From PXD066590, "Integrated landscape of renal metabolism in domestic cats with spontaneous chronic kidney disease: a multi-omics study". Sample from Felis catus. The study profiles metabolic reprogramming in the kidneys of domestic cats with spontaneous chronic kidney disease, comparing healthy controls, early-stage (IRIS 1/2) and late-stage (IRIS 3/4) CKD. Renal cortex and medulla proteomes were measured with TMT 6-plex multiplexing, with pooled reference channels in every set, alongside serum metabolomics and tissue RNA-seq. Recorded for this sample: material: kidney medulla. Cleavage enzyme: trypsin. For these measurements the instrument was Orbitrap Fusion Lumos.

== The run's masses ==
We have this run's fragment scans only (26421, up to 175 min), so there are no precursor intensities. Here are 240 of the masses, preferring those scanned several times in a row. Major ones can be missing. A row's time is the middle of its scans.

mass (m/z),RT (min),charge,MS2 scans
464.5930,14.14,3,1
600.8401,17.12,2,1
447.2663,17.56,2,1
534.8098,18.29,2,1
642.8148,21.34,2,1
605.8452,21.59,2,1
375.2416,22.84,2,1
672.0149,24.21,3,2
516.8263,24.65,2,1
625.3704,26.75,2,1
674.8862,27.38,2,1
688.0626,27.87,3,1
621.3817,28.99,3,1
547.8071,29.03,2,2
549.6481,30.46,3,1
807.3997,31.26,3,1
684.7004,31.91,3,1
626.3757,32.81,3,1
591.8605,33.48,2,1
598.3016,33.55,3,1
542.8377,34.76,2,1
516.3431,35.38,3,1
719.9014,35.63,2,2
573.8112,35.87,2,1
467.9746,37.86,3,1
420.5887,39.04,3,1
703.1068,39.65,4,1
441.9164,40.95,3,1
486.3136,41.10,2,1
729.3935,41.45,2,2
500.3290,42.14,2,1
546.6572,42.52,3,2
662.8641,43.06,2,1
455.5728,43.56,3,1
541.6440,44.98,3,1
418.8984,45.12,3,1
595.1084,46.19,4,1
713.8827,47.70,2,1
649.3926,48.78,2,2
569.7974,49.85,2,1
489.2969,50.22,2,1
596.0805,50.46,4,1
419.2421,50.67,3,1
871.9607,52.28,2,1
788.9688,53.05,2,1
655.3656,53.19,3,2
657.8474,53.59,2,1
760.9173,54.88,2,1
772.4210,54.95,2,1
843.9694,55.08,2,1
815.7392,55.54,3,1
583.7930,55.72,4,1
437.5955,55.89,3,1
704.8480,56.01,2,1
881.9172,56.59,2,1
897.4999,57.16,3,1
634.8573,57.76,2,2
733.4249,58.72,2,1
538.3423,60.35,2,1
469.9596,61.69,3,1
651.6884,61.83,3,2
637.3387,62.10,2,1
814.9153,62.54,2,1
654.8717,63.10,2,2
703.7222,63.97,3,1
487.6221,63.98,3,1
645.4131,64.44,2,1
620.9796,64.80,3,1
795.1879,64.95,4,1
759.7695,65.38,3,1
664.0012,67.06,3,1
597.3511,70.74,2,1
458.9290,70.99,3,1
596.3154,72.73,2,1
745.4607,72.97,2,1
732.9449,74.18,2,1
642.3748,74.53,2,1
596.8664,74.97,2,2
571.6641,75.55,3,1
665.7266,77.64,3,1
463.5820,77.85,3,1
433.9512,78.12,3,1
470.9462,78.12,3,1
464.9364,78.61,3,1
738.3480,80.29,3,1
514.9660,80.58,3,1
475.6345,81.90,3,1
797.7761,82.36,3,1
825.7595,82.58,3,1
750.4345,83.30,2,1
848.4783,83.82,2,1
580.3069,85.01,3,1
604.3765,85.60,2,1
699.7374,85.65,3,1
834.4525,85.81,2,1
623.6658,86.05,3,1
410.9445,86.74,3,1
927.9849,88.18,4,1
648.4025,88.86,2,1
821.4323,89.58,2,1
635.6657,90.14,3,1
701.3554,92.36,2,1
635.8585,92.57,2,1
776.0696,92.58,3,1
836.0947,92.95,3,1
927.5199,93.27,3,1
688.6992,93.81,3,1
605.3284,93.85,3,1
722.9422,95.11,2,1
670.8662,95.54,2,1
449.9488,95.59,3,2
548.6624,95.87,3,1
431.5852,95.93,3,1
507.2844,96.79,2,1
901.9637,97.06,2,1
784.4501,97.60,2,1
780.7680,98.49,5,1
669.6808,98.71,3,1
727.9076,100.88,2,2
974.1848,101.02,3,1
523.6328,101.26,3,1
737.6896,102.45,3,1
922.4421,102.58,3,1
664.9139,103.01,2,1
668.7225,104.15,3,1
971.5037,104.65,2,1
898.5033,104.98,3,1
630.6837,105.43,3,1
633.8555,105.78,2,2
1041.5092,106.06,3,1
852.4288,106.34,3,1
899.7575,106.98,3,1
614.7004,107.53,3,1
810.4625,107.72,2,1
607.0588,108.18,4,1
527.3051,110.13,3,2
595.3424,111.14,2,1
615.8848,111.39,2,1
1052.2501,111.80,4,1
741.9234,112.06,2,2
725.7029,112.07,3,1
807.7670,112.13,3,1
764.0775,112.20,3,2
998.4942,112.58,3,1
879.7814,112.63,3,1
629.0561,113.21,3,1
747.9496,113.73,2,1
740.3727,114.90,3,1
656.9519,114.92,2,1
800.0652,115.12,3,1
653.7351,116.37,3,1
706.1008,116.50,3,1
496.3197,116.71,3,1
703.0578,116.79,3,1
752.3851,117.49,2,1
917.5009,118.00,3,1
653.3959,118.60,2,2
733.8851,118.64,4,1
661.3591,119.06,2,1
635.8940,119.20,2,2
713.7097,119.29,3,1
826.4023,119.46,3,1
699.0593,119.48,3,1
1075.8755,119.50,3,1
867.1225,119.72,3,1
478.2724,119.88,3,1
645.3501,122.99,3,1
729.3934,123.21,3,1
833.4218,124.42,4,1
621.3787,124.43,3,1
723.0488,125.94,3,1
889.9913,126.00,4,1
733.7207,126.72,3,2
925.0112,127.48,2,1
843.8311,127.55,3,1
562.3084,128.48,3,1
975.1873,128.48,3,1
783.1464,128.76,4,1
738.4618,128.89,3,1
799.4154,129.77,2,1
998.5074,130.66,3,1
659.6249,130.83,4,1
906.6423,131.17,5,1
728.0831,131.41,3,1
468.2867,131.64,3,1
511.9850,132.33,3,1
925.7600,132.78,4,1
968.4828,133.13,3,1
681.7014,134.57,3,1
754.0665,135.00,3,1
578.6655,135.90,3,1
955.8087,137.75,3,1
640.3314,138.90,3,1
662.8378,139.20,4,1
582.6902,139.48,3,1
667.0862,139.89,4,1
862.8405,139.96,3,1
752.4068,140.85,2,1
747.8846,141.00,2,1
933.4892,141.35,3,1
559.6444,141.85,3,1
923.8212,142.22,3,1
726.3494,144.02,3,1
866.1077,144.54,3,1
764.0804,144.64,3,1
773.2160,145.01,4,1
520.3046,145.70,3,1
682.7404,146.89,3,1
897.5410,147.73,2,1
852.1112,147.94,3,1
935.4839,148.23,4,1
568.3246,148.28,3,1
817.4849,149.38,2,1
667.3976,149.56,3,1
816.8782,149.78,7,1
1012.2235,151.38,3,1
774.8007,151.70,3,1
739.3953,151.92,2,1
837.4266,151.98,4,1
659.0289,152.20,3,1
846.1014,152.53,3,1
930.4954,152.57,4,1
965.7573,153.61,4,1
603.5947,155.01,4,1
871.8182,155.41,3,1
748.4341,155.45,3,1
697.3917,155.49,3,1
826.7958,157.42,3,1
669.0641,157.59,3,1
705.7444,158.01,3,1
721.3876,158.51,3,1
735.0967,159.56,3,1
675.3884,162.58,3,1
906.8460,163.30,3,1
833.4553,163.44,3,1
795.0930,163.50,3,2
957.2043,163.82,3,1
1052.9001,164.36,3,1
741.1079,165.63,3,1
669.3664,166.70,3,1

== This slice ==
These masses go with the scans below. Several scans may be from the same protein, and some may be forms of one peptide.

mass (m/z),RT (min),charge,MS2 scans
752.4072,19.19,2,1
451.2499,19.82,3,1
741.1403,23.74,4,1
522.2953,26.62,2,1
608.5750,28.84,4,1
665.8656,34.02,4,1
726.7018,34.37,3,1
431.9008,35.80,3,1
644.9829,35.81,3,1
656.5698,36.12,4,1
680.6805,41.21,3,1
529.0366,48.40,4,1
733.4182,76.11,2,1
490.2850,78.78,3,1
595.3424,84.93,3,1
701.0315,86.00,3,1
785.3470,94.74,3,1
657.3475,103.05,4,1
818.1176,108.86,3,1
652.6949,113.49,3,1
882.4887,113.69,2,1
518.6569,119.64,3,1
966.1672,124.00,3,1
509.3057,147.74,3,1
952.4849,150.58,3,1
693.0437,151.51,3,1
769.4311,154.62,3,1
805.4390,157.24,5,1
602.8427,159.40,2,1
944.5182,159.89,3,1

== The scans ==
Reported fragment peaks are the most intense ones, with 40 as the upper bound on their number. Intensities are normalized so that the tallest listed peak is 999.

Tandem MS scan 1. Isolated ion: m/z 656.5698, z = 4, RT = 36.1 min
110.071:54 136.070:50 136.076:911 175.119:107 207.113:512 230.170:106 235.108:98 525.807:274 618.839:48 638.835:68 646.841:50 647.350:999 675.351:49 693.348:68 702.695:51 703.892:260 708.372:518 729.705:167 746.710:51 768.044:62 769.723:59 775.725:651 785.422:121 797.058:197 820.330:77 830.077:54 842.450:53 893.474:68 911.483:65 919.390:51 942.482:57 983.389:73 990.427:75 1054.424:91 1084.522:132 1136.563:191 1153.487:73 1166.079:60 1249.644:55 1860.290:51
Hits: {"AYSDM(+15.99)REANYIGADK(+229.16)YFHAR": 0.99}
Protein: Serum amyloid A protein (SAA1, P19707)
Fragment assignments:
110.071 54 imm(H)
136.070 50 unassigned
136.076 911 imm(Y)
175.119 107 y1
207.113 512 a2
230.170 106 cleaved tag
235.108 98 b2
525.807 274 y6²⁺
618.839 48 y8²⁺
638.835 68 y9-NH3²⁺
646.841 50 unassigned
647.350 999 y9²⁺
675.351 49 unassigned
693.348 68 y5
702.695 51 unassigned
703.892 260 y10²⁺
708.372 518 unassigned
729.705 167 y16³⁺
746.710 51 unassigned
768.044 62 y17³⁺
769.723 59 unassigned
775.725 651 unassigned
785.422 121 y11²⁺
797.058 197 y18³⁺
820.330 77 unassigned
830.077 54 unassigned
842.450 53 y12²⁺
893.474 68 unassigned
911.483 65 unassigned
919.390 51 unassigned
942.482 57 y14²⁺
983.389 73 unassigned
990.427 75 b9-CH4SO
1054.424 91 b9
1084.522 132 unassigned
1136.563 191 unassigned
1153.487 73 b10-CH4SO
1166.079 60 unassigned
1249.644 55 unassigned
1860.290 51 unassigned

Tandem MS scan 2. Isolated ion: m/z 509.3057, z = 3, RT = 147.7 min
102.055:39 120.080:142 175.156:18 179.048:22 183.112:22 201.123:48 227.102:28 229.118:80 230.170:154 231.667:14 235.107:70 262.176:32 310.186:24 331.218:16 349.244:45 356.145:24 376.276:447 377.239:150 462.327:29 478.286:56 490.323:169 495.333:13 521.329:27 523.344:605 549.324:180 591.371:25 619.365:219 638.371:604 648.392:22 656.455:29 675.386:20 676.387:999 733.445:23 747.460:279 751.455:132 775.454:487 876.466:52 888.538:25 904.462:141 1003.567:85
Hits: {"(+229.16)-FIEGVLDFK(+229.16)": 0.99}
Protein: Choline/carnitine acyltransferase domain-containing protein (CRAT, A0ABI7XV32)
Fragment assignments:
102.055 39 imm(E)
120.080 142 imm(F)
175.156 18 unassigned
179.048 22 unassigned
183.112 22 unassigned
201.123 48 int. LD-CO
227.102 28 unassigned
229.118 80 int. LD
230.170 154 cleaved tag
231.667 14 unassigned
235.107 70 unassigned
262.176 32 y2²⁺
310.186 24 unassigned
331.218 16 unassigned
349.244 45 a1
356.145 24 unassigned
376.276 447 y1
377.239 150 b1
462.327 29 a2
478.286 56 unassigned
490.323 169 b2
495.333 13 unassigned
521.329 27 unassigned
523.344 605 y2
549.324 180 unassigned
591.371 25 a3
619.365 219 b3
638.371 604 y3
648.392 22 a4
656.455 29 unassigned
675.386 20 unassigned
676.387 999 b4
733.445 23 y4-H2O
747.460 279 a5
751.455 132 y4
775.454 487 b5
876.466 52 unassigned
888.538 25 b6
904.462 141 unassigned
1003.567 85 b7

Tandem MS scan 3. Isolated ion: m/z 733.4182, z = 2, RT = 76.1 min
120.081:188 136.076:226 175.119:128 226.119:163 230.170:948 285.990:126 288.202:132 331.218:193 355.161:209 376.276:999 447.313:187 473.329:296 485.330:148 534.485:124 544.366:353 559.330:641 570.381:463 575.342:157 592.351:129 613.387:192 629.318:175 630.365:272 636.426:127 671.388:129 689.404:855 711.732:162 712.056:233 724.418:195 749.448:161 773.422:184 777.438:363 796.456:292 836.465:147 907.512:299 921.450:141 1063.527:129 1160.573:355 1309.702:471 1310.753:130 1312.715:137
Hits: {"(+229.16)-TLDAFPSEK(+229.16)": 0.99}
Protein: Serine/threonine-protein phosphatase CPPED1 (CPPED1, A0ABI7WIN5)
Fragment assignments:
120.081 188 imm(F)
136.076 226 unassigned
175.119 128 unassigned
226.119 163 unassigned
230.170 948 cleaved tag
285.990 126 unassigned
288.202 132 unassigned
331.218 193 b1
355.161 209 unassigned
376.276 999 y1
447.313 187 unassigned
473.329 296 unassigned
485.330 148 unassigned
534.485 124 unassigned
544.366 353 unassigned
559.330 641 b3
570.381 463 unassigned
575.342 157 unassigned
592.351 129 y3
613.387 192 unassigned
629.318 175 unassigned
630.365 272 b4
636.426 127 unassigned
671.388 129 y4-H2O
689.404 855 y4
711.732 162 unassigned
712.056 233 unassigned
724.418 195 precursor-H2O²⁺
749.448 161 unassigned
773.422 184 unassigned
777.438 363 b5
796.456 292 unassigned
836.465 147 y5
907.512 299 y6
921.450 141 unassigned
1063.527 129 unassigned
1160.573 355 unassigned
1309.702 471 unassigned
1310.753 130 unassigned
1312.715 137 unassigned

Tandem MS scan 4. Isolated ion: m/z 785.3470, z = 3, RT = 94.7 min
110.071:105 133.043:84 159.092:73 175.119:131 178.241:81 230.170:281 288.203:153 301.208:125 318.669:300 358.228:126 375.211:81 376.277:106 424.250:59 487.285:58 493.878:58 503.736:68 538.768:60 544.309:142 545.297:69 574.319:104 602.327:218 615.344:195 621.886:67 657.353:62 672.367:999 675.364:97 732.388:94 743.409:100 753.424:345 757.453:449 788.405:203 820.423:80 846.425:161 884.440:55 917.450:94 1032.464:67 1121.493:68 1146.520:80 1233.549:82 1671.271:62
Hits: {"(+229.16)-AWSTGNC(+57.02)DSGGDEWGQEIR": 0.99}
Protein: Serine/threonine-protein phosphatase CPPED1 (CPPED1, A0ABI7WIN5)
Fragment assignments:
110.071 105 unassigned
133.043 84 imm(C(cam))
159.092 73 imm(W)
175.119 131 y1
178.241 81 unassigned
230.170 281 cleaved tag
288.203 153 y2
301.208 125 b1
318.669 300 unassigned
358.228 126 unassigned
375.211 81 unassigned
376.277 106 unassigned
424.250 59 unassigned
487.285 58 b2
493.878 58 unassigned
503.736 68 unassigned
538.768 60 unassigned
544.309 142 unassigned
545.297 69 y4
574.319 104 b3
602.327 218 y5
615.344 195 unassigned
621.886 67 unassigned
657.353 62 b4-H2O
672.367 999 unassigned
675.364 97 b4
732.388 94 b5
743.409 100 unassigned
753.424 345 unassigned
757.453 449 unassigned
788.405 203 y6
820.423 80 unassigned
846.425 161 b6
884.440 55 unassigned
917.450 94 y7
1032.464 67 y8
1121.493 68 b8
1146.520 80 y10
1233.549 82 y11
1671.271 62 unassigned

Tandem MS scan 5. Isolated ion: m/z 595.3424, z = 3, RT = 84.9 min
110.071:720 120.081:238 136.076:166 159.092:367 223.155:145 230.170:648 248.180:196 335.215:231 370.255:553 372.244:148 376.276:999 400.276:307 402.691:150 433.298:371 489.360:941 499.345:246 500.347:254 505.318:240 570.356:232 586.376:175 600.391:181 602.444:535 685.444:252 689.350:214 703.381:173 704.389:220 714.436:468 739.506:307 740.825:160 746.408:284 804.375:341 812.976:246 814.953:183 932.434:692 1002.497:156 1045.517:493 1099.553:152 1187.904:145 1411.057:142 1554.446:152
Hits: {"(+229.16)-LAC(+57.02)DDQIHILK(+229.16)": 0.99}
Protein: Arachidonate 5-lipoxygenase (ALOX5, A0ABI7WXA6)
Fragment assignments:
110.071 720 imm(H)
120.081 238 unassigned
136.076 166 unassigned
159.092 367 unassigned
223.155 145 unassigned
230.170 648 cleaved tag
248.180 196 unassigned
335.215 231 unassigned
370.255 553 y4²⁺
372.244 148 unassigned
376.276 999 y1
400.276 307 unassigned
402.691 150 unassigned
433.298 371 unassigned
489.360 941 y2
499.345 246 unassigned
500.347 254 unassigned
505.318 240 unassigned
570.356 232 unassigned
586.376 175 unassigned
600.391 181 unassigned
602.444 535 y3
685.444 252 unassigned
689.350 214 b4
703.381 173 unassigned
704.389 220 unassigned
714.436 468 unassigned
739.506 307 y4
740.825 160 unassigned
746.408 284 unassigned
804.375 341 b5
812.976 246 unassigned
814.953 183 unassigned
932.434 692 b6
1002.497 156 unassigned
1045.517 493 b7
1099.553 152 unassigned
1187.904 145 unassigned
1411.057 142 unassigned
1554.446 152 unassigned

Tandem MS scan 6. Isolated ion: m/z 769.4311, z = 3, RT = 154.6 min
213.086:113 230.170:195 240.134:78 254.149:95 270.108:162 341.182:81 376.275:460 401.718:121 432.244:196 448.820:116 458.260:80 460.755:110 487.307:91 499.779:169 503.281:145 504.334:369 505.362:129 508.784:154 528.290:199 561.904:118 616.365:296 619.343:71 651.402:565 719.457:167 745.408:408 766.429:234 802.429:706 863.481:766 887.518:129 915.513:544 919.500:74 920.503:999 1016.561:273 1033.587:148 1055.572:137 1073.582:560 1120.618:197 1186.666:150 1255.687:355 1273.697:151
Hits: {"(+229.16)-SWIEGLTGLSIGPDFQK(+229.16)": 0.99}
Protein: Calponin (CNN2, A0ABI8A900)
Fragment assignments:
213.086 113 int. PD
230.170 195 cleaved tag
240.134 78 unassigned
254.149 95 unassigned
270.108 162 int. GPD
341.182 81 unassigned
376.275 460 y1
401.718 121 unassigned
432.244 196 y5²⁺
448.820 116 unassigned
458.260 80 unassigned
460.755 110 y6²⁺
487.307 91 y2-NH3
499.779 169 unassigned
503.281 145 b2
504.334 369 y2
505.362 129 unassigned
508.784 154 y7-NH3²⁺
528.290 199 unassigned
561.904 118 unassigned
616.365 296 b3
619.343 71 unassigned
651.402 565 y3
719.457 167 unassigned
745.408 408 b4
766.429 234 y4
802.429 706 b5
863.481 766 y5
887.518 129 a6
915.513 544 b6
919.500 74 unassigned
920.503 999 y6
1016.561 273 b7
1033.587 148 y7
1055.572 137 b8-H2O
1073.582 560 b8
1120.618 197 y8
1186.666 150 b9
1255.687 355 b10-H2O
1273.697 151 b10

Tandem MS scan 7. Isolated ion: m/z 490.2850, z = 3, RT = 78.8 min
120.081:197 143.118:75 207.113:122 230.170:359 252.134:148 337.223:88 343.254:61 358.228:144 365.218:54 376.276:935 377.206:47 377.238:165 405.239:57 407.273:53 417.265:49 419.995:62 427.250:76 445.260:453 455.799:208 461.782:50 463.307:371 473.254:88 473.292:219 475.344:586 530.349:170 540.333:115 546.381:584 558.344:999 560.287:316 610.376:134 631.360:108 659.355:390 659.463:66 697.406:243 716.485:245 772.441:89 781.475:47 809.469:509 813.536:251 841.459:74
Hits: {"(+229.16)-QDSVISFSK(+229.16)": 0.99}
Protein: Choline/carnitine acyltransferase domain-containing protein (CRAT, A0ABI7XV32)
Fragment assignments:
120.081 197 imm(F)
143.118 75 unassigned
207.113 122 unassigned
230.170 359 cleaved tag
252.134 148 unassigned
337.223 88 unassigned
343.254 61 unassigned
358.228 144 b1
365.218 54 unassigned
376.276 935 y1
377.206 47 unassigned
377.238 165 unassigned
405.239 57 unassigned
407.273 53 unassigned
417.265 49 unassigned
419.995 62 unassigned
427.250 76 unassigned
445.260 453 a2
455.799 208 unassigned
461.782 50 unassigned
463.307 371 y2
473.254 88 b2
473.292 219 unassigned
475.344 586 unassigned
530.349 170 unassigned
540.333 115 unassigned
546.381 584 unassigned
558.344 999 unassigned
560.287 316 b3
610.376 134 y3
631.360 108 a4
659.355 390 b4
659.463 66 unassigned
697.406 243 y4
716.485 245 unassigned
772.441 89 b5
781.475 47 unassigned
809.469 509 unassigned
813.536 251 unassigned
841.459 74 b6-H2O

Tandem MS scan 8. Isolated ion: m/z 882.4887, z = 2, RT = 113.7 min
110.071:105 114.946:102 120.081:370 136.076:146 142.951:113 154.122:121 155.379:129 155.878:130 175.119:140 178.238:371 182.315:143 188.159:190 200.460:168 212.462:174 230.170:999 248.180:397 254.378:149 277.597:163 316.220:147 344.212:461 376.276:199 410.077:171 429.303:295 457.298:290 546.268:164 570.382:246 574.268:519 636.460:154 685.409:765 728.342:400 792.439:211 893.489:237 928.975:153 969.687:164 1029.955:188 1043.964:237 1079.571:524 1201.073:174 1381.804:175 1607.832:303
Hits: {"(+229.16)-NILDWTSSNQK(+229.16)": 0.99}
Protein: Alpha-galactosidase (GLA, A0ABI7Y955)
Fragment assignments:
110.071 105 unassigned
114.946 102 unassigned
120.081 370 unassigned
136.076 146 unassigned
142.951 113 unassigned
154.122 121 unassigned
155.379 129 unassigned
155.878 130 unassigned
175.119 140 unassigned
178.238 371 unassigned
182.315 143 unassigned
188.159 190 unassigned
200.460 168 unassigned
212.462 174 unassigned
230.170 999 cleaved tag
248.180 397 unassigned
254.378 149 unassigned
277.597 163 unassigned
316.220 147 a1
344.212 461 b1
376.276 199 y1
410.077 171 unassigned
429.303 295 a2
457.298 290 b2
546.268 164 unassigned
570.382 246 b3
574.268 519 unassigned
636.460 154 unassigned
685.409 765 b4
728.342 400 unassigned
792.439 211 y5
893.489 237 y6
928.975 153 unassigned
969.687 164 unassigned
1029.955 188 unassigned
1043.964 237 unassigned
1079.571 524 y7
1201.073 174 unassigned
1381.804 175 unassigned
1607.832 303 unassigned

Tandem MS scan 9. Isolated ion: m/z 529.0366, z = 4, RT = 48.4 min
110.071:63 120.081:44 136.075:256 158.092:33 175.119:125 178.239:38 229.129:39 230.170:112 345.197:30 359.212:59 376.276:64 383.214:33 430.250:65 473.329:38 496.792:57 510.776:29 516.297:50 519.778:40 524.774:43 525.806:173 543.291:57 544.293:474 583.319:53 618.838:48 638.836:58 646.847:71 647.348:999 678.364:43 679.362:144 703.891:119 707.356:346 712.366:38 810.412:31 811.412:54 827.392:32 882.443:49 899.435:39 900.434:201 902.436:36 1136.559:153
Against scan 1, this peptide measures about 510.13 Da lighter. The peaks in common include that scan's y1, y6²⁺, y8²⁺, y9²⁺ and y10²⁺. Moved by the same mass: scan 1's b9 to 544.293 (b3 here).
Hits: {"(+229.16)-EANYIGADK(+229.16)YFHAR": 0.99}
Protein: Serum amyloid A protein (SAA1, P19707)
Fragment assignments:
110.071 63 imm(H)
120.081 44 imm(F)
136.075 256 imm(Y)
158.092 33 y1-NH3
175.119 125 y1
178.239 38 unassigned
229.129 39 y2-NH3
230.170 112 cleaved tag
345.197 30 unassigned
359.212 59 b1
376.276 64 unassigned
383.214 33 y3
430.250 65 b2
473.329 38 unassigned
496.792 57 unassigned
510.776 29 unassigned
516.297 50 a3
519.778 40 unassigned
524.774 43 precursor-NH3⁴⁺
525.806 173 y6²⁺
543.291 57 unassigned
544.293 474 b3
583.319 53 y7²⁺
618.838 48 y8²⁺
638.836 58 y9-NH3²⁺
646.847 71 unassigned
647.348 999 y9²⁺
678.364 43 unassigned
679.362 144 a4
703.891 119 y10²⁺
707.356 346 b4
712.366 38 unassigned
810.412 31 unassigned
811.412 54 unassigned
827.392 32 unassigned
882.443 49 unassigned
899.435 39 unassigned
900.434 201 unassigned
902.436 36 unassigned
1136.559 153 unassigned

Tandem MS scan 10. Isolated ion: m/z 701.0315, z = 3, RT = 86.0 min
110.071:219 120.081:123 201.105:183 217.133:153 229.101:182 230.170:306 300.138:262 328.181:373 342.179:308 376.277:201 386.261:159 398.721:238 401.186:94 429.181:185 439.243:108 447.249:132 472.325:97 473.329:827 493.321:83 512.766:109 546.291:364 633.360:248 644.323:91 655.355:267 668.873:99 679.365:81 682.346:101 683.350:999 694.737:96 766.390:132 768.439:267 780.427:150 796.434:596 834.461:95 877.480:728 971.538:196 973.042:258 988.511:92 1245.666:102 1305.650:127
Hits: {"(+229.16)-GVC(+57.02)HIPMAEPFC(+57.02)PK(+229.16)": 0.99}
Protein: S-methyl-5'-thioadenosine phosphorylase (MTAP, A0ABI7Y5T0)
Fragment assignments:
110.071 219 imm(H)
120.081 123 imm(F)
201.105 183 int. PM-CO
217.133 153 unassigned
229.101 182 int. PM
230.170 306 cleaved tag
300.138 262 int. PMA
328.181 373 unassigned
342.179 308 b4²⁺
376.277 201 y1
386.261 159 b2
398.721 238 b5²⁺
401.186 94 unassigned
429.181 185 int. PMAE
439.243 108 y5²⁺
447.249 132 b6²⁺
472.325 97 unassigned
473.329 827 y2
493.321 83 unassigned
512.766 109 b7²⁺
546.291 364 b3
633.360 248 y3
644.323 91 y9-H2O²⁺
655.355 267 a4
668.873 99 unassigned
679.365 81 unassigned
682.346 101 unassigned
683.350 999 b4
694.737 96 unassigned
766.390 132 unassigned
768.439 267 a5
780.427 150 y4
796.434 596 b5
834.461 95 unassigned
877.480 728 y5
971.538 196 unassigned
973.042 258 unassigned
988.511 92 y6-H2O
1245.666 102 unassigned
1305.650 127 y9

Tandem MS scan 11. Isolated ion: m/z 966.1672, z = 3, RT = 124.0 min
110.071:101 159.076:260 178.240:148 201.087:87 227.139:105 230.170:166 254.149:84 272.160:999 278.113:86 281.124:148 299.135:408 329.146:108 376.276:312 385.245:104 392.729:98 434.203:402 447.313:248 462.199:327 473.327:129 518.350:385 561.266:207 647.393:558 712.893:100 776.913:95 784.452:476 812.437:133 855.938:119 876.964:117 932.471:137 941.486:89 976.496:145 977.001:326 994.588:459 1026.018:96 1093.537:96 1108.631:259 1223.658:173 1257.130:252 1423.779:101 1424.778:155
Hits: {"TGLIPSNYVAEQAESIDNPLHEAAK(+229.16)": 0.99}
Protein: Osteoclast-stimulating factor 1 (OSTF1, A0ABI7YQL7)
Fragment assignments:
110.071 101 imm(H)
159.076 260 b2
178.240 148 unassigned
201.087 87 int. AE
227.139 105 unassigned
230.170 166 cleaved tag
254.149 84 b3-H2O
272.160 999 b3
278.113 86 int. NY
281.124 148 int. PSN-H2O
299.135 408 int. PSN
329.146 108 int. AEQ
376.276 312 y1
385.245 104 b4
392.729 98 y5²⁺
434.203 402 unassigned
447.313 248 y2
462.199 327 int. PSNY
473.327 129 unassigned
518.350 385 y3
561.266 207 int. PSNYV
647.393 558 y4
712.893 100 unassigned
776.913 95 y12²⁺
784.452 476 y5
812.437 133 y13²⁺
855.938 119 unassigned
876.964 117 unassigned
932.471 137 y15-NH3²⁺
941.486 89 unassigned
976.496 145 y16²⁺
977.001 326 y16²⁺ 13C
994.588 459 y7
1026.018 96 unassigned
1093.537 96 unassigned
1108.631 259 y8
1223.658 173 y9
1257.130 252 unassigned
1423.779 101 y11
1424.778 155 y11 13C

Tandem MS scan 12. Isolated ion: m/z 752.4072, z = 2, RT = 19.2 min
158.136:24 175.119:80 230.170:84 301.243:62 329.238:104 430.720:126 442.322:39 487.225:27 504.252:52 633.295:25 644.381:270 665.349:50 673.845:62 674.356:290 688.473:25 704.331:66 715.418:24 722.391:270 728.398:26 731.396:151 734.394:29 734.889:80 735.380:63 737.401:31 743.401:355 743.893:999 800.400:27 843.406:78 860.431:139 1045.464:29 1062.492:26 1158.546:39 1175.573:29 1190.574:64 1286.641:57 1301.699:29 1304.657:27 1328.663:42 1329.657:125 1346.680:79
Hits: {"(+229.16)-VISDARENSQR": 0.99}
Protein: Serum amyloid A protein (SAA1, P19707)
Fragment assignments:
158.136 24 unassigned
175.119 80 y1
230.170 84 cleaved tag
301.243 62 a1
329.238 104 b1
430.720 126 y7²⁺
442.322 39 b2
487.225 27 y4-NH3
504.252 52 y4
633.295 25 y5
644.381 270 b4
665.349 50 b10²⁺
673.845 62 unassigned
674.356 290 unassigned
688.473 25 unassigned
704.331 66 unassigned
715.418 24 b5
722.391 270 unassigned
728.398 26 unassigned
731.396 151 unassigned
734.394 29 unassigned
734.889 80 unassigned
735.380 63 unassigned
737.401 31 unassigned
743.401 355 precursor-H2O²⁺
743.893 999 precursor-NH3²⁺
800.400 27 unassigned
843.406 78 y7-NH3
860.431 139 y7
1045.464 29 y9-NH3
1062.492 26 y9
1158.546 39 y10-NH3
1175.573 29 y10
1190.574 64 unassigned
1286.641 57 unassigned
1301.699 29 unassigned
1304.657 27 unassigned
1328.663 42 unassigned
1329.657 125 unassigned
1346.680 79 unassigned

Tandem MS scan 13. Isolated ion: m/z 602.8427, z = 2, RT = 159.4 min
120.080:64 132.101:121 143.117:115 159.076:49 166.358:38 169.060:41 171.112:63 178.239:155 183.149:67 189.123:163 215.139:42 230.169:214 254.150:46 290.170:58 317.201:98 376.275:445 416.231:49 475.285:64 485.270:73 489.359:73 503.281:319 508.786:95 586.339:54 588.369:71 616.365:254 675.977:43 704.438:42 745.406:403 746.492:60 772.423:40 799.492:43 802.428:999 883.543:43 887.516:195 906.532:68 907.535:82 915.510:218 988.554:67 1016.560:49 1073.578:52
Compared with scan 6, the neutral mass is about 1101.60 Da lighter. The peaks in common include that scan's b2, b3, b4, b5, b6, b7 and b8.
Hits: {"(+229.16)-SWIEGLTGL": 0.99}
Protein: Calponin (CNN2, A0ABI8A900)
Fragment assignments:
120.080 64 unassigned
132.101 121 y1
143.117 115 unassigned
159.076 49 int. TG
166.358 38 unassigned
169.060 41 unassigned
171.112 63 y2-H2O
178.239 155 unassigned
183.149 67 unassigned
189.123 163 y2
215.139 42 int. LT
230.169 214 cleaved tag
254.150 46 unassigned
290.170 58 y3
317.201 98 b1
376.275 445 unassigned
416.231 49 unassigned
475.285 64 a2
485.270 73 b2-H2O
489.359 73 unassigned
503.281 319 b2
508.786 95 unassigned
586.339 54 unassigned
588.369 71 a3
616.365 254 b3
675.977 43 unassigned
704.438 42 unassigned
745.406 403 b4
746.492 60 unassigned
772.423 40 unassigned
799.492 43 unassigned
802.428 999 b5
883.543 43 unassigned
887.516 195 a6
906.532 68 unassigned
907.535 82 unassigned
915.510 218 b6
988.554 67 unassigned
1016.560 49 b7
1073.578 52 b8

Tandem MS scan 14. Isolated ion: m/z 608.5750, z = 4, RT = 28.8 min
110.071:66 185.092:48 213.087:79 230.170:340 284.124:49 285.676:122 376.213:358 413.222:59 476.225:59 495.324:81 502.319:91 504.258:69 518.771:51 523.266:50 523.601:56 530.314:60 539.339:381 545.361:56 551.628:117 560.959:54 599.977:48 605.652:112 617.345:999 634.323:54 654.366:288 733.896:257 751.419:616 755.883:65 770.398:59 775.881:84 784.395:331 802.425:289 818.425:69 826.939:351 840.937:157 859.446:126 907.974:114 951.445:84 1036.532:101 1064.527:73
Hits: {"SGK(+229.16)DPNHYRPEGLPDK(+229.16)Y": 0.99}
Protein: a variant or close relative of Serum amyloid A protein (SAA1, P19707)
Fragment assignments:
110.071 66 imm(H)
185.092 48 int. DP-CO
213.087 79 int. DP
230.170 340 cleaved tag
284.124 49 int. PEG
285.676 122 unassigned
376.213 358 y4²⁺
413.222 59 unassigned
476.225 59 unassigned
495.324 81 unassigned
502.319 91 b3
504.258 69 b11³⁺
518.771 51 unassigned
523.266 50 b12³⁺
523.601 56 b12³⁺ 13C
530.314 60 int. GK(+229.16)D
539.339 381 y2
545.361 56 unassigned
551.628 117 unassigned
560.959 54 b13³⁺
599.977 48 unassigned
605.652 112 y13³⁺
617.345 999 b4
634.323 54 b9-NH3²⁺
654.366 288 y3
733.896 257 y10²⁺
751.419 616 y4
755.883 65 b11²⁺
770.398 59 unassigned
775.881 84 b12-NH3²⁺
784.395 331 b12²⁺
802.425 289 y11²⁺
818.425 69 unassigned
826.939 351 unassigned
840.937 157 b13²⁺
859.446 126 y12²⁺
907.974 114 y13²⁺
951.445 84 unassigned
1036.532 101 unassigned
1064.527 73 unassigned

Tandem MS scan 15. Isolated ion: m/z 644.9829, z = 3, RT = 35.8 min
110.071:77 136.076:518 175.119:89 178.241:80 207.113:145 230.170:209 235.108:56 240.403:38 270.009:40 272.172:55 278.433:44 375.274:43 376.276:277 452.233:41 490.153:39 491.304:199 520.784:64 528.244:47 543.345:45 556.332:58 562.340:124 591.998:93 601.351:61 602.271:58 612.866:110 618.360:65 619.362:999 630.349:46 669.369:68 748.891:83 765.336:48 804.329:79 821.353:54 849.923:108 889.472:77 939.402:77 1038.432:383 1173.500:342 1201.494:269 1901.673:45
Hits: {"AYSDMREANYIGADK(+229.16)": 0.99}
Protein: Serum amyloid A protein (SAA1, P19707)
Fragment assignments:
110.071 77 unassigned
136.076 518 imm(Y)
175.119 89 unassigned
178.241 80 unassigned
207.113 145 a2
230.170 209 cleaved tag
235.108 56 b2
240.403 38 unassigned
270.009 40 unassigned
272.172 55 unassigned
278.433 44 unassigned
375.274 43 unassigned
376.276 277 y1
452.233 41 unassigned
490.153 39 unassigned
491.304 199 y2
520.784 64 unassigned
528.244 47 unassigned
543.345 45 unassigned
556.332 58 unassigned
562.340 124 y3
591.998 93 unassigned
601.351 61 y4-H2O
602.271 58 unassigned
612.866 110 unassigned
618.360 65 unassigned
619.362 999 y4
630.349 46 unassigned
669.369 68 unassigned
748.891 83 y11²⁺
765.336 48 unassigned
804.329 79 unassigned
821.353 54 unassigned
849.923 108 y13²⁺
889.472 77 unassigned
939.402 77 unassigned
1038.432 383 b9
1173.500 342 a10
1201.494 269 b10
1901.673 45 unassigned

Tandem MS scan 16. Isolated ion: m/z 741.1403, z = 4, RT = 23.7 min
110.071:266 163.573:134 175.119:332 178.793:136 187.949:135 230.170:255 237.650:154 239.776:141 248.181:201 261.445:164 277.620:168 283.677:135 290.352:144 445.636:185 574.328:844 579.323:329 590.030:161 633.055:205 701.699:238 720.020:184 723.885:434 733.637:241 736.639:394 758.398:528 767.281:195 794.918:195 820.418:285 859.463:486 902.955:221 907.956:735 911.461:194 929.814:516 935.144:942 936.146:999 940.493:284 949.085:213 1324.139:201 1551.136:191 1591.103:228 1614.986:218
Hits: {"(+229.16)-GSSGGSGAK(+229.16)PSDAASEAARPATSTLNR": 0.90}
Protein: Eukaryotic translation initiation factor 4 gamma 1 (EIF4G1, A0ABI7YJP0)
Fragment assignments:
110.071 266 unassigned
163.573 134 unassigned
175.119 332 y1
178.793 136 unassigned
187.949 135 unassigned
230.170 255 cleaved tag
237.650 154 unassigned
239.776 141 unassigned
248.181 201 unassigned
261.445 164 unassigned
277.620 168 unassigned
283.677 135 unassigned
290.352 144 unassigned
445.636 185 unassigned
574.328 844 b9²⁺
579.323 329 y11²⁺
590.030 161 unassigned
633.055 205 unassigned
701.699 238 b19³⁺
720.020 184 unassigned
723.885 434 b12²⁺
733.637 241 unassigned
736.639 394 precursor-H2O⁴⁺
758.398 528 y15²⁺
767.281 195 unassigned
794.918 195 b14²⁺
820.418 285 b23³⁺
859.463 486 y8
902.955 221 b16²⁺
907.956 735 y18²⁺
911.461 194 unassigned
929.814 516 b26³⁺
935.144 942 unassigned
936.146 999 unassigned
940.493 284 unassigned
949.085 213 unassigned
1324.139 201 unassigned
1551.136 191 unassigned
1591.103 228 unassigned
1614.986 218 unassigned

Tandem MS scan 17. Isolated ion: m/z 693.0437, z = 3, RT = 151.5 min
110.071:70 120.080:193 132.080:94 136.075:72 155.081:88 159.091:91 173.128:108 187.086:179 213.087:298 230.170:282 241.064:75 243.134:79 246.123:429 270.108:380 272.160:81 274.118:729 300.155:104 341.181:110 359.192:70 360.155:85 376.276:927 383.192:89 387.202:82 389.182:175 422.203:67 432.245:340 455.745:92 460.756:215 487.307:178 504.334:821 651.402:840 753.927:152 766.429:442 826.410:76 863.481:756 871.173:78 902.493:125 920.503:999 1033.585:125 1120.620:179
Relative to scan 6, the neutral mass is about 229.16 Da lighter. Shared peaks include that scan's y3, y4, y5, y5²⁺, y6, y6²⁺, y7 and y8. Shifted by that mass: that scan's b2 to 274.118, b3 to 387.202.
Hits: {"SWIEGLTGLSIGPDFQK(+229.16)": 0.99}
Protein: Calponin (CNN2, A0ABI8A900)
Fragment assignments:
110.071 70 unassigned
120.080 193 imm(F)
132.080 94 unassigned
136.075 72 unassigned
155.081 88 int. GP
159.091 91 imm(W)
173.128 108 unassigned
187.086 179 unassigned
213.087 298 int. PD
230.170 282 cleaved tag
241.064 75 unassigned
243.134 79 int. IE
246.123 429 a2
270.108 380 int. GPD
272.160 81 int. GLT
274.118 729 b2
300.155 104 int. IEG
341.181 110 unassigned
359.192 70 int. TGLS
360.155 85 int. PDF
376.276 927 y1
383.192 89 int. IGPD
387.202 82 b3
389.182 175 unassigned
422.203 67 unassigned
432.245 340 y5²⁺
455.745 92 unassigned
460.756 215 y6²⁺
487.307 178 y2-NH3
504.334 821 y2
651.402 840 y3
753.927 152 unassigned
766.429 442 y4
826.410 76 b8-H2O
863.481 756 y5
871.173 78 unassigned
902.493 125 unassigned
920.503 999 y6
1033.585 125 y7
1120.620 179 y8

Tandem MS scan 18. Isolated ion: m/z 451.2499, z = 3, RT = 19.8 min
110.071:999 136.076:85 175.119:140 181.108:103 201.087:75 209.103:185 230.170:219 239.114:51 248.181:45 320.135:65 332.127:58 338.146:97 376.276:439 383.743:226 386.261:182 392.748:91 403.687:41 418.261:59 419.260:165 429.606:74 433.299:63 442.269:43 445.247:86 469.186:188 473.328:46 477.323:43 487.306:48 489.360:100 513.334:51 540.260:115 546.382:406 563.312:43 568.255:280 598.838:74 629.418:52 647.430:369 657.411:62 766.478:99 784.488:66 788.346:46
Hits: not identified

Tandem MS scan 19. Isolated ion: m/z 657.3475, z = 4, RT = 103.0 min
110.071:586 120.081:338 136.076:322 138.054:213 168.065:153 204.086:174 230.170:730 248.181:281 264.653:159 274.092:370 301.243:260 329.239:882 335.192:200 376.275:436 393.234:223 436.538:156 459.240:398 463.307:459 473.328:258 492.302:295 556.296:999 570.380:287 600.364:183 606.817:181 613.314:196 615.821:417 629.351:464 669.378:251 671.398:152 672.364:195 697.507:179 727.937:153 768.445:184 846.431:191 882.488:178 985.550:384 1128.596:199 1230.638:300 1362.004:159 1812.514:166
Hits: {"(+229.16)-DNPLVNYTHIPSTVMDHSK(+229.16)": 0.99}
Protein: Sulfotransferase (SULT1B1, M3W895)
Fragment assignments:
110.071 586 imm(H)
120.081 338 unassigned
136.076 322 imm(Y)
138.054 213 unassigned
168.065 153 unassigned
204.086 174 unassigned
230.170 730 cleaved tag
248.181 281 unassigned
264.653 159 unassigned
274.092 370 unassigned
301.243 260 unassigned
329.239 882 unassigned
335.192 200 unassigned
376.275 436 y1
393.234 223 unassigned
436.538 156 unassigned
459.240 398 b2
463.307 459 y2
473.328 258 unassigned
492.302 295 unassigned
556.296 999 b3
570.380 287 unassigned
600.364 183 y3
606.817 181 y9-H2O²⁺
613.314 196 unassigned
615.821 417 y9²⁺
629.351 464 unassigned
669.378 251 b4
671.398 152 unassigned
672.364 195 y10²⁺
697.507 179 unassigned
727.937 153 unassigned
768.445 184 b5
846.431 191 y5
882.488 178 b6
985.550 384 unassigned
1128.596 199 b8-H2O
1230.638 300 y9
1362.004 159 unassigned
1812.514 166 unassigned

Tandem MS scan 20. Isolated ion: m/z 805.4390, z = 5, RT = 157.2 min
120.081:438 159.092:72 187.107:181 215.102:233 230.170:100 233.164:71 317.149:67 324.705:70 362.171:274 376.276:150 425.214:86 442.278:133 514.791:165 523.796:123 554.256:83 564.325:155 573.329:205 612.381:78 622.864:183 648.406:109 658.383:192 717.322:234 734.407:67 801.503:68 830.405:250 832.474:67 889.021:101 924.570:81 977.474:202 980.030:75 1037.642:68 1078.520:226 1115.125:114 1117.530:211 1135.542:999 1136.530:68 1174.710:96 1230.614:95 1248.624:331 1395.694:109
Hits: {"(+229.16)-LHPAPEATVVATC(+57.02)AFPSVQAAVDSTVHILQAAVPVAR": 0.90}
Protein: D-lactate dehydrogenase (cytochrome) (LDHD, A0ABI7W2A6)
Fragment assignments:
120.081 438 imm(F)
159.092 72 unassigned
187.107 181 unassigned
215.102 233 unassigned
230.170 100 cleaved tag
233.164 71 unassigned
317.149 67 unassigned
324.705 70 b4²⁺
362.171 274 unassigned
376.276 150 unassigned
425.214 86 int. STVH
442.278 133 y4
514.791 165 b8-H2O²⁺
523.796 123 b8²⁺
554.256 83 unassigned
564.325 155 b9-H2O²⁺
573.329 205 b9²⁺
612.381 78 y6
622.864 183 b10²⁺
648.406 109 b4
658.383 192 b11²⁺
717.322 234 unassigned
734.407 67 unassigned
801.503 68 unassigned
830.405 250 unassigned
832.474 67 unassigned
889.021 101 unassigned
924.570 81 y9
977.474 202 unassigned
980.030 75 unassigned
1037.642 68 y10
1078.520 226 unassigned
1115.125 114 y22²⁺
1117.530 211 unassigned
1135.542 999 unassigned
1136.530 68 unassigned
1174.710 96 y11
1230.614 95 unassigned
1248.624 331 unassigned
1395.694 109 unassigned

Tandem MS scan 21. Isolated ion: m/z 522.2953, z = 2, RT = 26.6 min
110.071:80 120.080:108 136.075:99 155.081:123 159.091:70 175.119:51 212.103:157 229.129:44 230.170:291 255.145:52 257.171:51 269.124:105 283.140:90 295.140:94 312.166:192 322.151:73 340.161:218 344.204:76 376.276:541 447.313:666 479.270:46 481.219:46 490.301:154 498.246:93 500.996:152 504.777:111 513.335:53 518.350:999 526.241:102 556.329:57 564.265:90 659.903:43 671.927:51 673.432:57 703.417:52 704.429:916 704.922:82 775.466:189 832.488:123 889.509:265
Hits: {"GPGGAWAAK(+229.16)": 0.99}
Protein: Serum amyloid A protein (SAA1, P19707)
Fragment assignments:
110.071 80 unassigned
120.080 108 unassigned
136.075 99 unassigned
155.081 123 b2
159.091 70 imm(W)
175.119 51 unassigned
212.103 157 b3
229.129 44 unassigned
230.170 291 cleaved tag
255.145 52 unassigned
257.171 51 unassigned
269.124 105 b4
283.140 90 int. PGGA
295.140 94 unassigned
312.166 192 a5
322.151 73 b5-H2O
340.161 218 b5
344.204 76 y4-NH3²⁺
376.276 541 y1
447.313 666 y2
479.270 46 unassigned
481.219 46 unassigned
490.301 154 unassigned
498.246 93 a6
500.996 152 unassigned
504.777 111 unassigned
513.335 53 unassigned
518.350 999 y3
526.241 102 b6
556.329 57 unassigned
564.265 90 unassigned
659.903 43 unassigned
671.927 51 unassigned
673.432 57 unassigned
703.417 52 unassigned
704.429 916 y4
704.922 82 unassigned
775.466 189 y5
832.488 123 y6
889.509 265 y7

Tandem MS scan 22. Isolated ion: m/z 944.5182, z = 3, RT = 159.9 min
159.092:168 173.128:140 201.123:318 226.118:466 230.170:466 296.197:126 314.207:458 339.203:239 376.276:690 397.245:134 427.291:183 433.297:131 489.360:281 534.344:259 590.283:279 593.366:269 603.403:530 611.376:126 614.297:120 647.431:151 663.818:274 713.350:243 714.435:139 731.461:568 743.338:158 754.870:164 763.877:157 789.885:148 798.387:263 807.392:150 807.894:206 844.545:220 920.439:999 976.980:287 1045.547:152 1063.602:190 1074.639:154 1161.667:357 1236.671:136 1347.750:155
Hits: {"SLLLTTIPQIGSMEWSETLQNLK(+229.16)": 0.99}
Protein: S-methyl-5'-thioadenosine phosphorylase (MTAP, A0ABI7Y5T0)
Fragment assignments:
159.092 168 imm(W)
173.128 140 a2
201.123 318 b2
226.118 466 int. PQ
230.170 466 cleaved tag
296.197 126 b3-H2O
314.207 458 b3
339.203 239 int. IPQ
376.276 690 y1
397.245 134 unassigned
427.291 183 b4
433.297 131 unassigned
489.360 281 y2
534.344 259 unassigned
590.283 279 unassigned
593.366 269 unassigned
603.403 530 y3
611.376 126 b6-H2O
614.297 120 int. PQIGSM
647.431 151 unassigned
663.818 274 unassigned
713.350 243 unassigned
714.435 139 y4-NH3
731.461 568 y4
743.338 158 unassigned
754.870 164 unassigned
763.877 157 unassigned
789.885 148 unassigned
798.387 263 unassigned
807.392 150 unassigned
807.894 206 unassigned
844.545 220 y5
920.439 999 unassigned
976.980 287 unassigned
1045.547 152 y16²⁺
1063.602 190 unassigned
1074.639 154 y7
1161.667 357 y8
1236.671 136 unassigned
1347.750 155 y9

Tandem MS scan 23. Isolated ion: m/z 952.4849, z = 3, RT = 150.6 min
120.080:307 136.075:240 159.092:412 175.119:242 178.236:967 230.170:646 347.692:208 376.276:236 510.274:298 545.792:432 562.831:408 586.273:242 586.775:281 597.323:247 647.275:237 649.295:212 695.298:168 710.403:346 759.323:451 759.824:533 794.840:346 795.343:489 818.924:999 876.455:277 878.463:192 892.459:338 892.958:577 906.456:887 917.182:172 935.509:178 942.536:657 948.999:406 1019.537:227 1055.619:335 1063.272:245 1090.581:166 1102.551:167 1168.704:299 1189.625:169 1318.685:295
Hits: {"(+229.16)-TLHEWC(+57.02)DGC(+57.02)EAVLLGIEQQVLR": 0.90}
Protein: PCI domain-containing protein (COPS7B, A0ABI7ZFP6)
Fragment assignments:
120.080 307 unassigned
136.075 240 unassigned
159.092 412 imm(W)
175.119 242 y1
178.236 967 unassigned
230.170 646 cleaved tag
347.692 208 unassigned
376.276 236 unassigned
510.274 298 unassigned
545.792 432 unassigned
562.831 408 unassigned
586.273 242 b7²⁺
586.775 281 b7²⁺ 13C
597.323 247 unassigned
647.275 237 unassigned
649.295 212 unassigned
695.298 168 unassigned
710.403 346 b4
759.323 451 b10²⁺
759.824 533 b10²⁺ 13C
794.840 346 b11²⁺
795.343 489 b11²⁺ 13C
818.924 999 unassigned
876.455 277 unassigned
878.463 192 b5-H2O
892.459 338 unassigned
892.958 577 unassigned
906.456 887 unassigned
917.182 172 unassigned
935.509 178 unassigned
942.536 657 y8
948.999 406 unassigned
1019.537 227 unassigned
1055.619 335 y9
1063.272 245 unassigned
1090.581 166 unassigned
1102.551 167 unassigned
1168.704 299 y10
1189.625 169 unassigned
1318.685 295 unassigned

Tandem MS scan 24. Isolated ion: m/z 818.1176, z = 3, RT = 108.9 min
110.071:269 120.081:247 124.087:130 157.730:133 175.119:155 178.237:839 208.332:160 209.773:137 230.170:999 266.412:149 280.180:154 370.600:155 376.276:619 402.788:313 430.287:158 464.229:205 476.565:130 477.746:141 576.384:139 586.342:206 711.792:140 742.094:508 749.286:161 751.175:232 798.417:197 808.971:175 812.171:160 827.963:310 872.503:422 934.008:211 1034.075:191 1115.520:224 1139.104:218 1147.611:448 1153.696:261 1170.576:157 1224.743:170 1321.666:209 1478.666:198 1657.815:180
Hits: no peptide assigned

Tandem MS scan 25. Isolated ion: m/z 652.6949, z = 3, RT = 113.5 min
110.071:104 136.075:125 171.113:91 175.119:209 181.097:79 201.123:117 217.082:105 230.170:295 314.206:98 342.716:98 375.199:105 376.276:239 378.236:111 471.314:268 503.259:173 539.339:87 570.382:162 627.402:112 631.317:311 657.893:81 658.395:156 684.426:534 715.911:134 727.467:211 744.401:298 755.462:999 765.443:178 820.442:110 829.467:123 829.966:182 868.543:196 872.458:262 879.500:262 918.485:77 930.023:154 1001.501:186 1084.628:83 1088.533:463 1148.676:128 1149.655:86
Hits: {"(+229.16)-AGLVGGALSEQLQQAER": 0.99}
Protein: Epiplakin 1 (EPPK1, A0ABI7VST6)
Fragment assignments:
110.071 104 unassigned
136.075 125 unassigned
171.113 91 int. GL
175.119 209 y1
181.097 79 unassigned
201.123 117 int. LS
217.082 105 int. SE
230.170 295 cleaved tag
314.206 98 unassigned
342.716 98 unassigned
375.199 105 y3
376.276 239 unassigned
378.236 111 unassigned
471.314 268 b3
503.259 173 y4
539.339 87 unassigned
570.382 162 b4
627.402 112 b5
631.317 311 y5
657.893 81 unassigned
658.395 156 unassigned
684.426 534 b6
715.911 134 unassigned
727.467 211 a7
744.401 298 y6
755.462 999 b7
765.443 178 unassigned
820.442 110 unassigned
829.467 123 unassigned
829.966 182 unassigned
868.543 196 b8
872.458 262 y7
879.500 262 unassigned
918.485 77 unassigned
930.023 154 unassigned
1001.501 186 y8
1084.628 83 b10
1088.533 463 y9
1148.676 128 unassigned
1149.655 86 unassigned

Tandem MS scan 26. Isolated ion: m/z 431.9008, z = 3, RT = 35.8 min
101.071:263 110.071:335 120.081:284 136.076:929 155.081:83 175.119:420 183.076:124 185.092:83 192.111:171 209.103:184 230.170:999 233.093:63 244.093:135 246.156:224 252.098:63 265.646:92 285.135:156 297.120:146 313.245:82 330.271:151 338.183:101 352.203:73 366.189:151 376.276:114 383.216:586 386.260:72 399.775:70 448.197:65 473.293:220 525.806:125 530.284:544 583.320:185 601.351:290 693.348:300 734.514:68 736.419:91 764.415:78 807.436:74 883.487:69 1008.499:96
Relative to scan 9, this peptide measures about 819.44 Da lighter. Recurring here: that scan's y1, y3, y6²⁺ and y7²⁺.
Hits: {"GADK(+229.16)YFHAR": 0.99}
Protein: Serum amyloid A protein (SAA1, P19707)
Fragment assignments:
101.071 263 a2
110.071 335 imm(H)
120.081 284 imm(F)
136.076 929 imm(Y)
155.081 83 unassigned
175.119 420 y1
183.076 124 unassigned
185.092 83 unassigned
192.111 171 y3²⁺
209.103 184 int. HA
230.170 999 cleaved tag
233.093 63 unassigned
244.093 135 b3
246.156 224 y2
252.098 63 unassigned
265.646 92 y4²⁺
285.135 156 int. FH
297.120 146 unassigned
313.245 82 unassigned
330.271 151 unassigned
338.183 101 unassigned
352.203 73 unassigned
366.189 151 y3-NH3
376.276 114 unassigned
383.216 586 y3
386.260 72 unassigned
399.775 70 unassigned
448.197 65 int. YFH
473.293 220 int. DK(+229.16)
525.806 125 y6²⁺
530.284 544 y4
583.320 185 y7²⁺
601.351 290 b4
693.348 300 y5
734.514 68 unassigned
736.419 91 a5
764.415 78 b5
807.436 74 unassigned
883.487 69 unassigned
1008.499 96 unassigned

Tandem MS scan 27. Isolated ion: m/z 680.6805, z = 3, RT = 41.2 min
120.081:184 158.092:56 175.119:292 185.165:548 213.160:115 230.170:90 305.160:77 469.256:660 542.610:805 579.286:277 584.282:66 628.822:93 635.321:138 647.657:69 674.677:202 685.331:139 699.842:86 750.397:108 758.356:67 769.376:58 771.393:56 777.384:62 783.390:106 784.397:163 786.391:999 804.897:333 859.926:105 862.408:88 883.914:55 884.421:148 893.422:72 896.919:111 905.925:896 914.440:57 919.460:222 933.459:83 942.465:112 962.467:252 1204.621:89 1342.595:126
Hits: {"VISDARENSQRVTDFFR": 0.99}
Protein: Serum amyloid A protein (SAA1, P19707)
Fragment assignments:
120.081 184 imm(F)
158.092 56 y1-NH3
175.119 292 y1
185.165 548 a2
213.160 115 b2
230.170 90 unassigned
305.160 77 y2-NH3
469.256 660 y3
542.610 805 unassigned
579.286 277 unassigned
584.282 66 y4
628.822 93 b11²⁺
635.321 138 y10²⁺
647.657 69 y16³⁺
674.677 202 precursor-H2O³⁺
685.331 139 y5
699.842 86 y11²⁺
750.397 108 unassigned
758.356 67 unassigned
769.376 58 y12-NH3²⁺
771.393 56 b7
777.384 62 b14-H2O²⁺
783.390 106 unassigned
784.397 163 y6
786.391 999 b14²⁺
804.897 333 y13-NH3²⁺
859.926 105 b15²⁺
862.408 88 y14-NH3²⁺
883.914 55 unassigned
884.421 148 unassigned
893.422 72 unassigned
896.919 111 unassigned
905.925 896 y15-NH3²⁺
914.440 57 y15²⁺
919.460 222 unassigned
933.459 83 b16²⁺
942.465 112 unassigned
962.467 252 y16-NH3²⁺
1204.621 89 unassigned
1342.595 126 unassigned

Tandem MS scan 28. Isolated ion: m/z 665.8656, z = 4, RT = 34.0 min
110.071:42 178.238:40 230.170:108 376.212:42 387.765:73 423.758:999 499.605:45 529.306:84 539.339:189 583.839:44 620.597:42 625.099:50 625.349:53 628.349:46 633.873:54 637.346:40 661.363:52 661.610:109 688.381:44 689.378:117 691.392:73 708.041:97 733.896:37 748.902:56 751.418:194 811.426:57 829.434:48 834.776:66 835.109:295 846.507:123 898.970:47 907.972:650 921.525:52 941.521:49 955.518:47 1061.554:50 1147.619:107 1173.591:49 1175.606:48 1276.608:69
Compared with scan 14, this peptide measures about 229.16 Da heavier. Recurring here: that scan's y2, y4, y4²⁺, y10²⁺ and y13²⁺. Shifted by that mass, divided by the ion's charge: that scan's b4 to 846.507, b12²⁺ to 898.970, b13²⁺ to 955.518, b13³⁺ to 637.346.
Hits: {"(+229.16)-SGK(+229.16)DPNHYRPEGLPDK(+229.16)Y": 0.99}
Protein: a variant or close relative of Serum amyloid A protein (SAA1, P19707)
Fragment assignments:
110.071 42 imm(H)
178.238 40 unassigned
230.170 108 cleaved tag
376.212 42 y4²⁺
387.765 73 unassigned
423.758 999 b4²⁺
499.605 45 unassigned
529.306 84 b6²⁺
539.339 189 y2
583.839 44 unassigned
620.597 42 unassigned
625.099 50 unassigned
625.349 53 unassigned
628.349 46 unassigned
633.873 54 unassigned
637.346 40 b13³⁺
661.363 52 precursor-H2O⁴⁺
661.610 109 precursor-NH3⁴⁺
688.381 44 unassigned
689.378 117 unassigned
691.392 73 unassigned
708.041 97 b15³⁺
733.896 37 y10²⁺
748.902 56 b9-NH3²⁺
751.418 194 y4
811.426 57 unassigned
829.434 48 unassigned
834.776 66 unassigned
835.109 295 unassigned
846.507 123 b4
898.970 47 b12²⁺
907.972 650 y13²⁺
921.525 52 y6
941.521 49 unassigned
955.518 47 b13²⁺
1061.554 50 b15²⁺
1147.619 107 y8
1173.591 49 unassigned
1175.606 48 unassigned
1276.608 69 unassigned

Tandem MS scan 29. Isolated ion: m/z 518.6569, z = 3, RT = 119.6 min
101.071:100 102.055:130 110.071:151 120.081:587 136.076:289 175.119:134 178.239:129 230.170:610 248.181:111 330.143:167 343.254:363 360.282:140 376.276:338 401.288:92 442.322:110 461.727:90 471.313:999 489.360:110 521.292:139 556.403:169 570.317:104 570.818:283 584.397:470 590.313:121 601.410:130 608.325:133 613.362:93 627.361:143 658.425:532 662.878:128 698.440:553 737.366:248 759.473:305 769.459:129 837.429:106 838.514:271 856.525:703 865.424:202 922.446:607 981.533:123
Hits: {"(+229.16)-IQINPTGTVLLR": 0.99}
Protein: Alpha-galactosidase (GLA, A0ABI7Y955)
Fragment assignments:
101.071 100 imm(Q)
102.055 130 unassigned
110.071 151 unassigned
120.081 587 unassigned
136.076 289 unassigned
175.119 134 y1
178.239 129 unassigned
230.170 610 cleaved tag
248.181 111 unassigned
330.143 167 unassigned
343.254 363 b1
360.282 140 unassigned
376.276 338 unassigned
401.288 92 y3
442.322 110 unassigned
461.727 90 unassigned
471.313 999 b2
489.360 110 unassigned
521.292 139 unassigned
556.403 169 a3
570.317 104 unassigned
570.818 283 unassigned
584.397 470 b3
590.313 121 unassigned
601.410 130 y5
608.325 133 unassigned
613.362 93 unassigned
627.361 143 unassigned
658.425 532 y6
662.878 128 unassigned
698.440 553 b4
737.366 248 unassigned
759.473 305 y7
769.459 129 unassigned
837.429 106 unassigned
838.514 271 y8-H2O
856.525 703 y8
865.424 202 unassigned
922.446 607 unassigned
981.533 123 unassigned

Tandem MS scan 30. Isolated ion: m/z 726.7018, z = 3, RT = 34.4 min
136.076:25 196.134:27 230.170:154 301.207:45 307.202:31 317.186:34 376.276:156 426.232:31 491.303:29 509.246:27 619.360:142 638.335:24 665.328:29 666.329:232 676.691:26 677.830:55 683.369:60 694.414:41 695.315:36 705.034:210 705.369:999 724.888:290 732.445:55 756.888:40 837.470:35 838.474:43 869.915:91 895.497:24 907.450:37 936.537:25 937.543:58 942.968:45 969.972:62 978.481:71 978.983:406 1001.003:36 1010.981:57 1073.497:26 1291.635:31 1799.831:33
Compared with scan 15, this peptide measures about 245.16 Da heavier. Shared peaks include that scan's y1, y2 and y4.
Hits: {"(+229.16)-AYSDM(+15.99)REANYIGADK(+229.16)": 0.99}
Protein: Serum amyloid A protein (SAA1, P19707)
Fragment assignments:
136.076 25 imm(Y)
196.134 27 unassigned
230.170 154 cleaved tag
301.207 45 b1
307.202 31 unassigned
317.186 34 unassigned
376.276 156 y1
426.232 31 unassigned
491.303 29 y2
509.246 27 unassigned
619.360 142 y4
638.335 24 a4
665.328 29 unassigned
666.329 232 b4
676.691 26 unassigned
677.830 55 unassigned
683.369 60 y10²⁺
694.414 41 unassigned
695.315 36 unassigned
705.034 210 unassigned
705.369 999 precursor-CH4SO³⁺
724.888 290 y11-CH4SO²⁺
732.445 55 y5
756.888 40 y11²⁺
837.470 35 unassigned
838.474 43 unassigned
869.915 91 unassigned
895.497 24 unassigned
907.450 37 unassigned
936.537 25 unassigned
937.543 58 unassigned
942.968 45 unassigned
969.972 62 unassigned
978.481 71 unassigned
978.983 406 unassigned
1001.003 36 unassigned
1010.981 57 unassigned
1073.497 26 unassigned
1291.635 31 unassigned
1799.831 33 unassigned

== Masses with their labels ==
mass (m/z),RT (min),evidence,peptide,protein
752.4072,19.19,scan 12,(+229.16)-VISDARENSQR,SAA1
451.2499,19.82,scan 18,no label,-
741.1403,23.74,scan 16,(+229.16)-GSSGGSGAK(+229.16)PSDAASEAARPATSTLNR,EIF4G1
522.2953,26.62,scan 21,GPGGAWAAK(+229.16),SAA1
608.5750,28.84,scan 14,SGK(+229.16)DPNHYRPEGLPDK(+229.16)Y,a variant or close relative of SAA1
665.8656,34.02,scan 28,(+229.16)-SGK(+229.16)DPNHYRPEGLPDK(+229.16)Y,a variant or close relative of SAA1
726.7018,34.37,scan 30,(+229.16)-AYSDM(+15.99)REANYIGADK(+229.16),SAA1
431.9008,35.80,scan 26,GADK(+229.16)YFHAR,SAA1
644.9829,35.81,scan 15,AYSDMREANYIGADK(+229.16),SAA1
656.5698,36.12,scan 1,AYSDM(+15.99)REANYIGADK(+229.16)YFHAR,SAA1
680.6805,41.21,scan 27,VISDARENSQRVTDFFR,SAA1
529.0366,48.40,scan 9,(+229.16)-EANYIGADK(+229.16)YFHAR,SAA1
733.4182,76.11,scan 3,(+229.16)-TLDAFPSEK(+229.16),CPPED1
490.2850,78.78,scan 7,(+229.16)-QDSVISFSK(+229.16),CRAT
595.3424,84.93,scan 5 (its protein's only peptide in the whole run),(+229.16)-LAC(+57.02)DDQIHILK(+229.16),ALOX5 (rests on one peptide)
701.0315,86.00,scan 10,(+229.16)-GVC(+57.02)HIPMAEPFC(+57.02)PK(+229.16),MTAP
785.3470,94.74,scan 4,(+229.16)-AWSTGNC(+57.02)DSGGDEWGQEIR,CPPED1
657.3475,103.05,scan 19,(+229.16)-DNPLVNYTHIPSTVMDHSK(+229.16),SULT1B1
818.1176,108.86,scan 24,no label,-
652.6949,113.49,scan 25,(+229.16)-AGLVGGALSEQLQQAER,EPPK1
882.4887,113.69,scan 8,(+229.16)-NILDWTSSNQK(+229.16),GLA
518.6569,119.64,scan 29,(+229.16)-IQINPTGTVLLR,GLA
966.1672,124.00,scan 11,TGLIPSNYVAEQAESIDNPLHEAAK(+229.16),OSTF1
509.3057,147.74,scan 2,(+229.16)-FIEGVLDFK(+229.16),CRAT
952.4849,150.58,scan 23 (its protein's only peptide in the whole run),(+229.16)-TLHEWC(+57.02)DGC(+57.02)EAVLLGIEQQVLR,COPS7B (rests on one peptide)
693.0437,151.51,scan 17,SWIEGLTGLSIGPDFQK(+229.16),CNN2
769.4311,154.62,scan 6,(+229.16)-SWIEGLTGLSIGPDFQK(+229.16),CNN2
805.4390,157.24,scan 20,(+229.16)-LHPAPEATVVATC(+57.02)AFPSVQAAVDSTVHILQAAVPVAR,LDHD
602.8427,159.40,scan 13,(+229.16)-SWIEGLTGL,CNN2
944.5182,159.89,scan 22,SLLLTTIPQIGSMEWSETLQNLK(+229.16),MTAP

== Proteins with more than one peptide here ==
- Scans 1, 9, 12, 14, 15, 21, 26, 27, 28 and 30: 8 peptides of Serum amyloid A protein (SAA1, P19707) or of its close relatives.
- Scans 2 and 7: 2 peptides of Choline/carnitine acyltransferase domain-containing protein (CRAT, A0ABI7XV32). These scans cover residues 142-150 and 187-195 of its 626 residues.
- Scans 3 and 4: 2 peptides of Serine/threonine-protein phosphatase CPPED1 (CPPED1, A0ABI7WIN5). These scans cover residues 17-25 and 48-66 of its 313 residues.
- Scans 6, 13 and 17: 2 peptides of Calponin (CNN2, A0ABI8A900). These scans cover residues 36-52 of its 307 residues.
- Scans 8 and 29: 2 peptides of Alpha-galactosidase (GLA, A0ABI7Y955). These scans cover residues 246-256 and 410-421 of its 425 residues.
- Scans 10 and 22: 2 peptides of S-methyl-5'-thioadenosine phosphorylase (MTAP, A0ABI7Y5T0). These scans cover residues 134-147 and 249-271 of its 286 residues.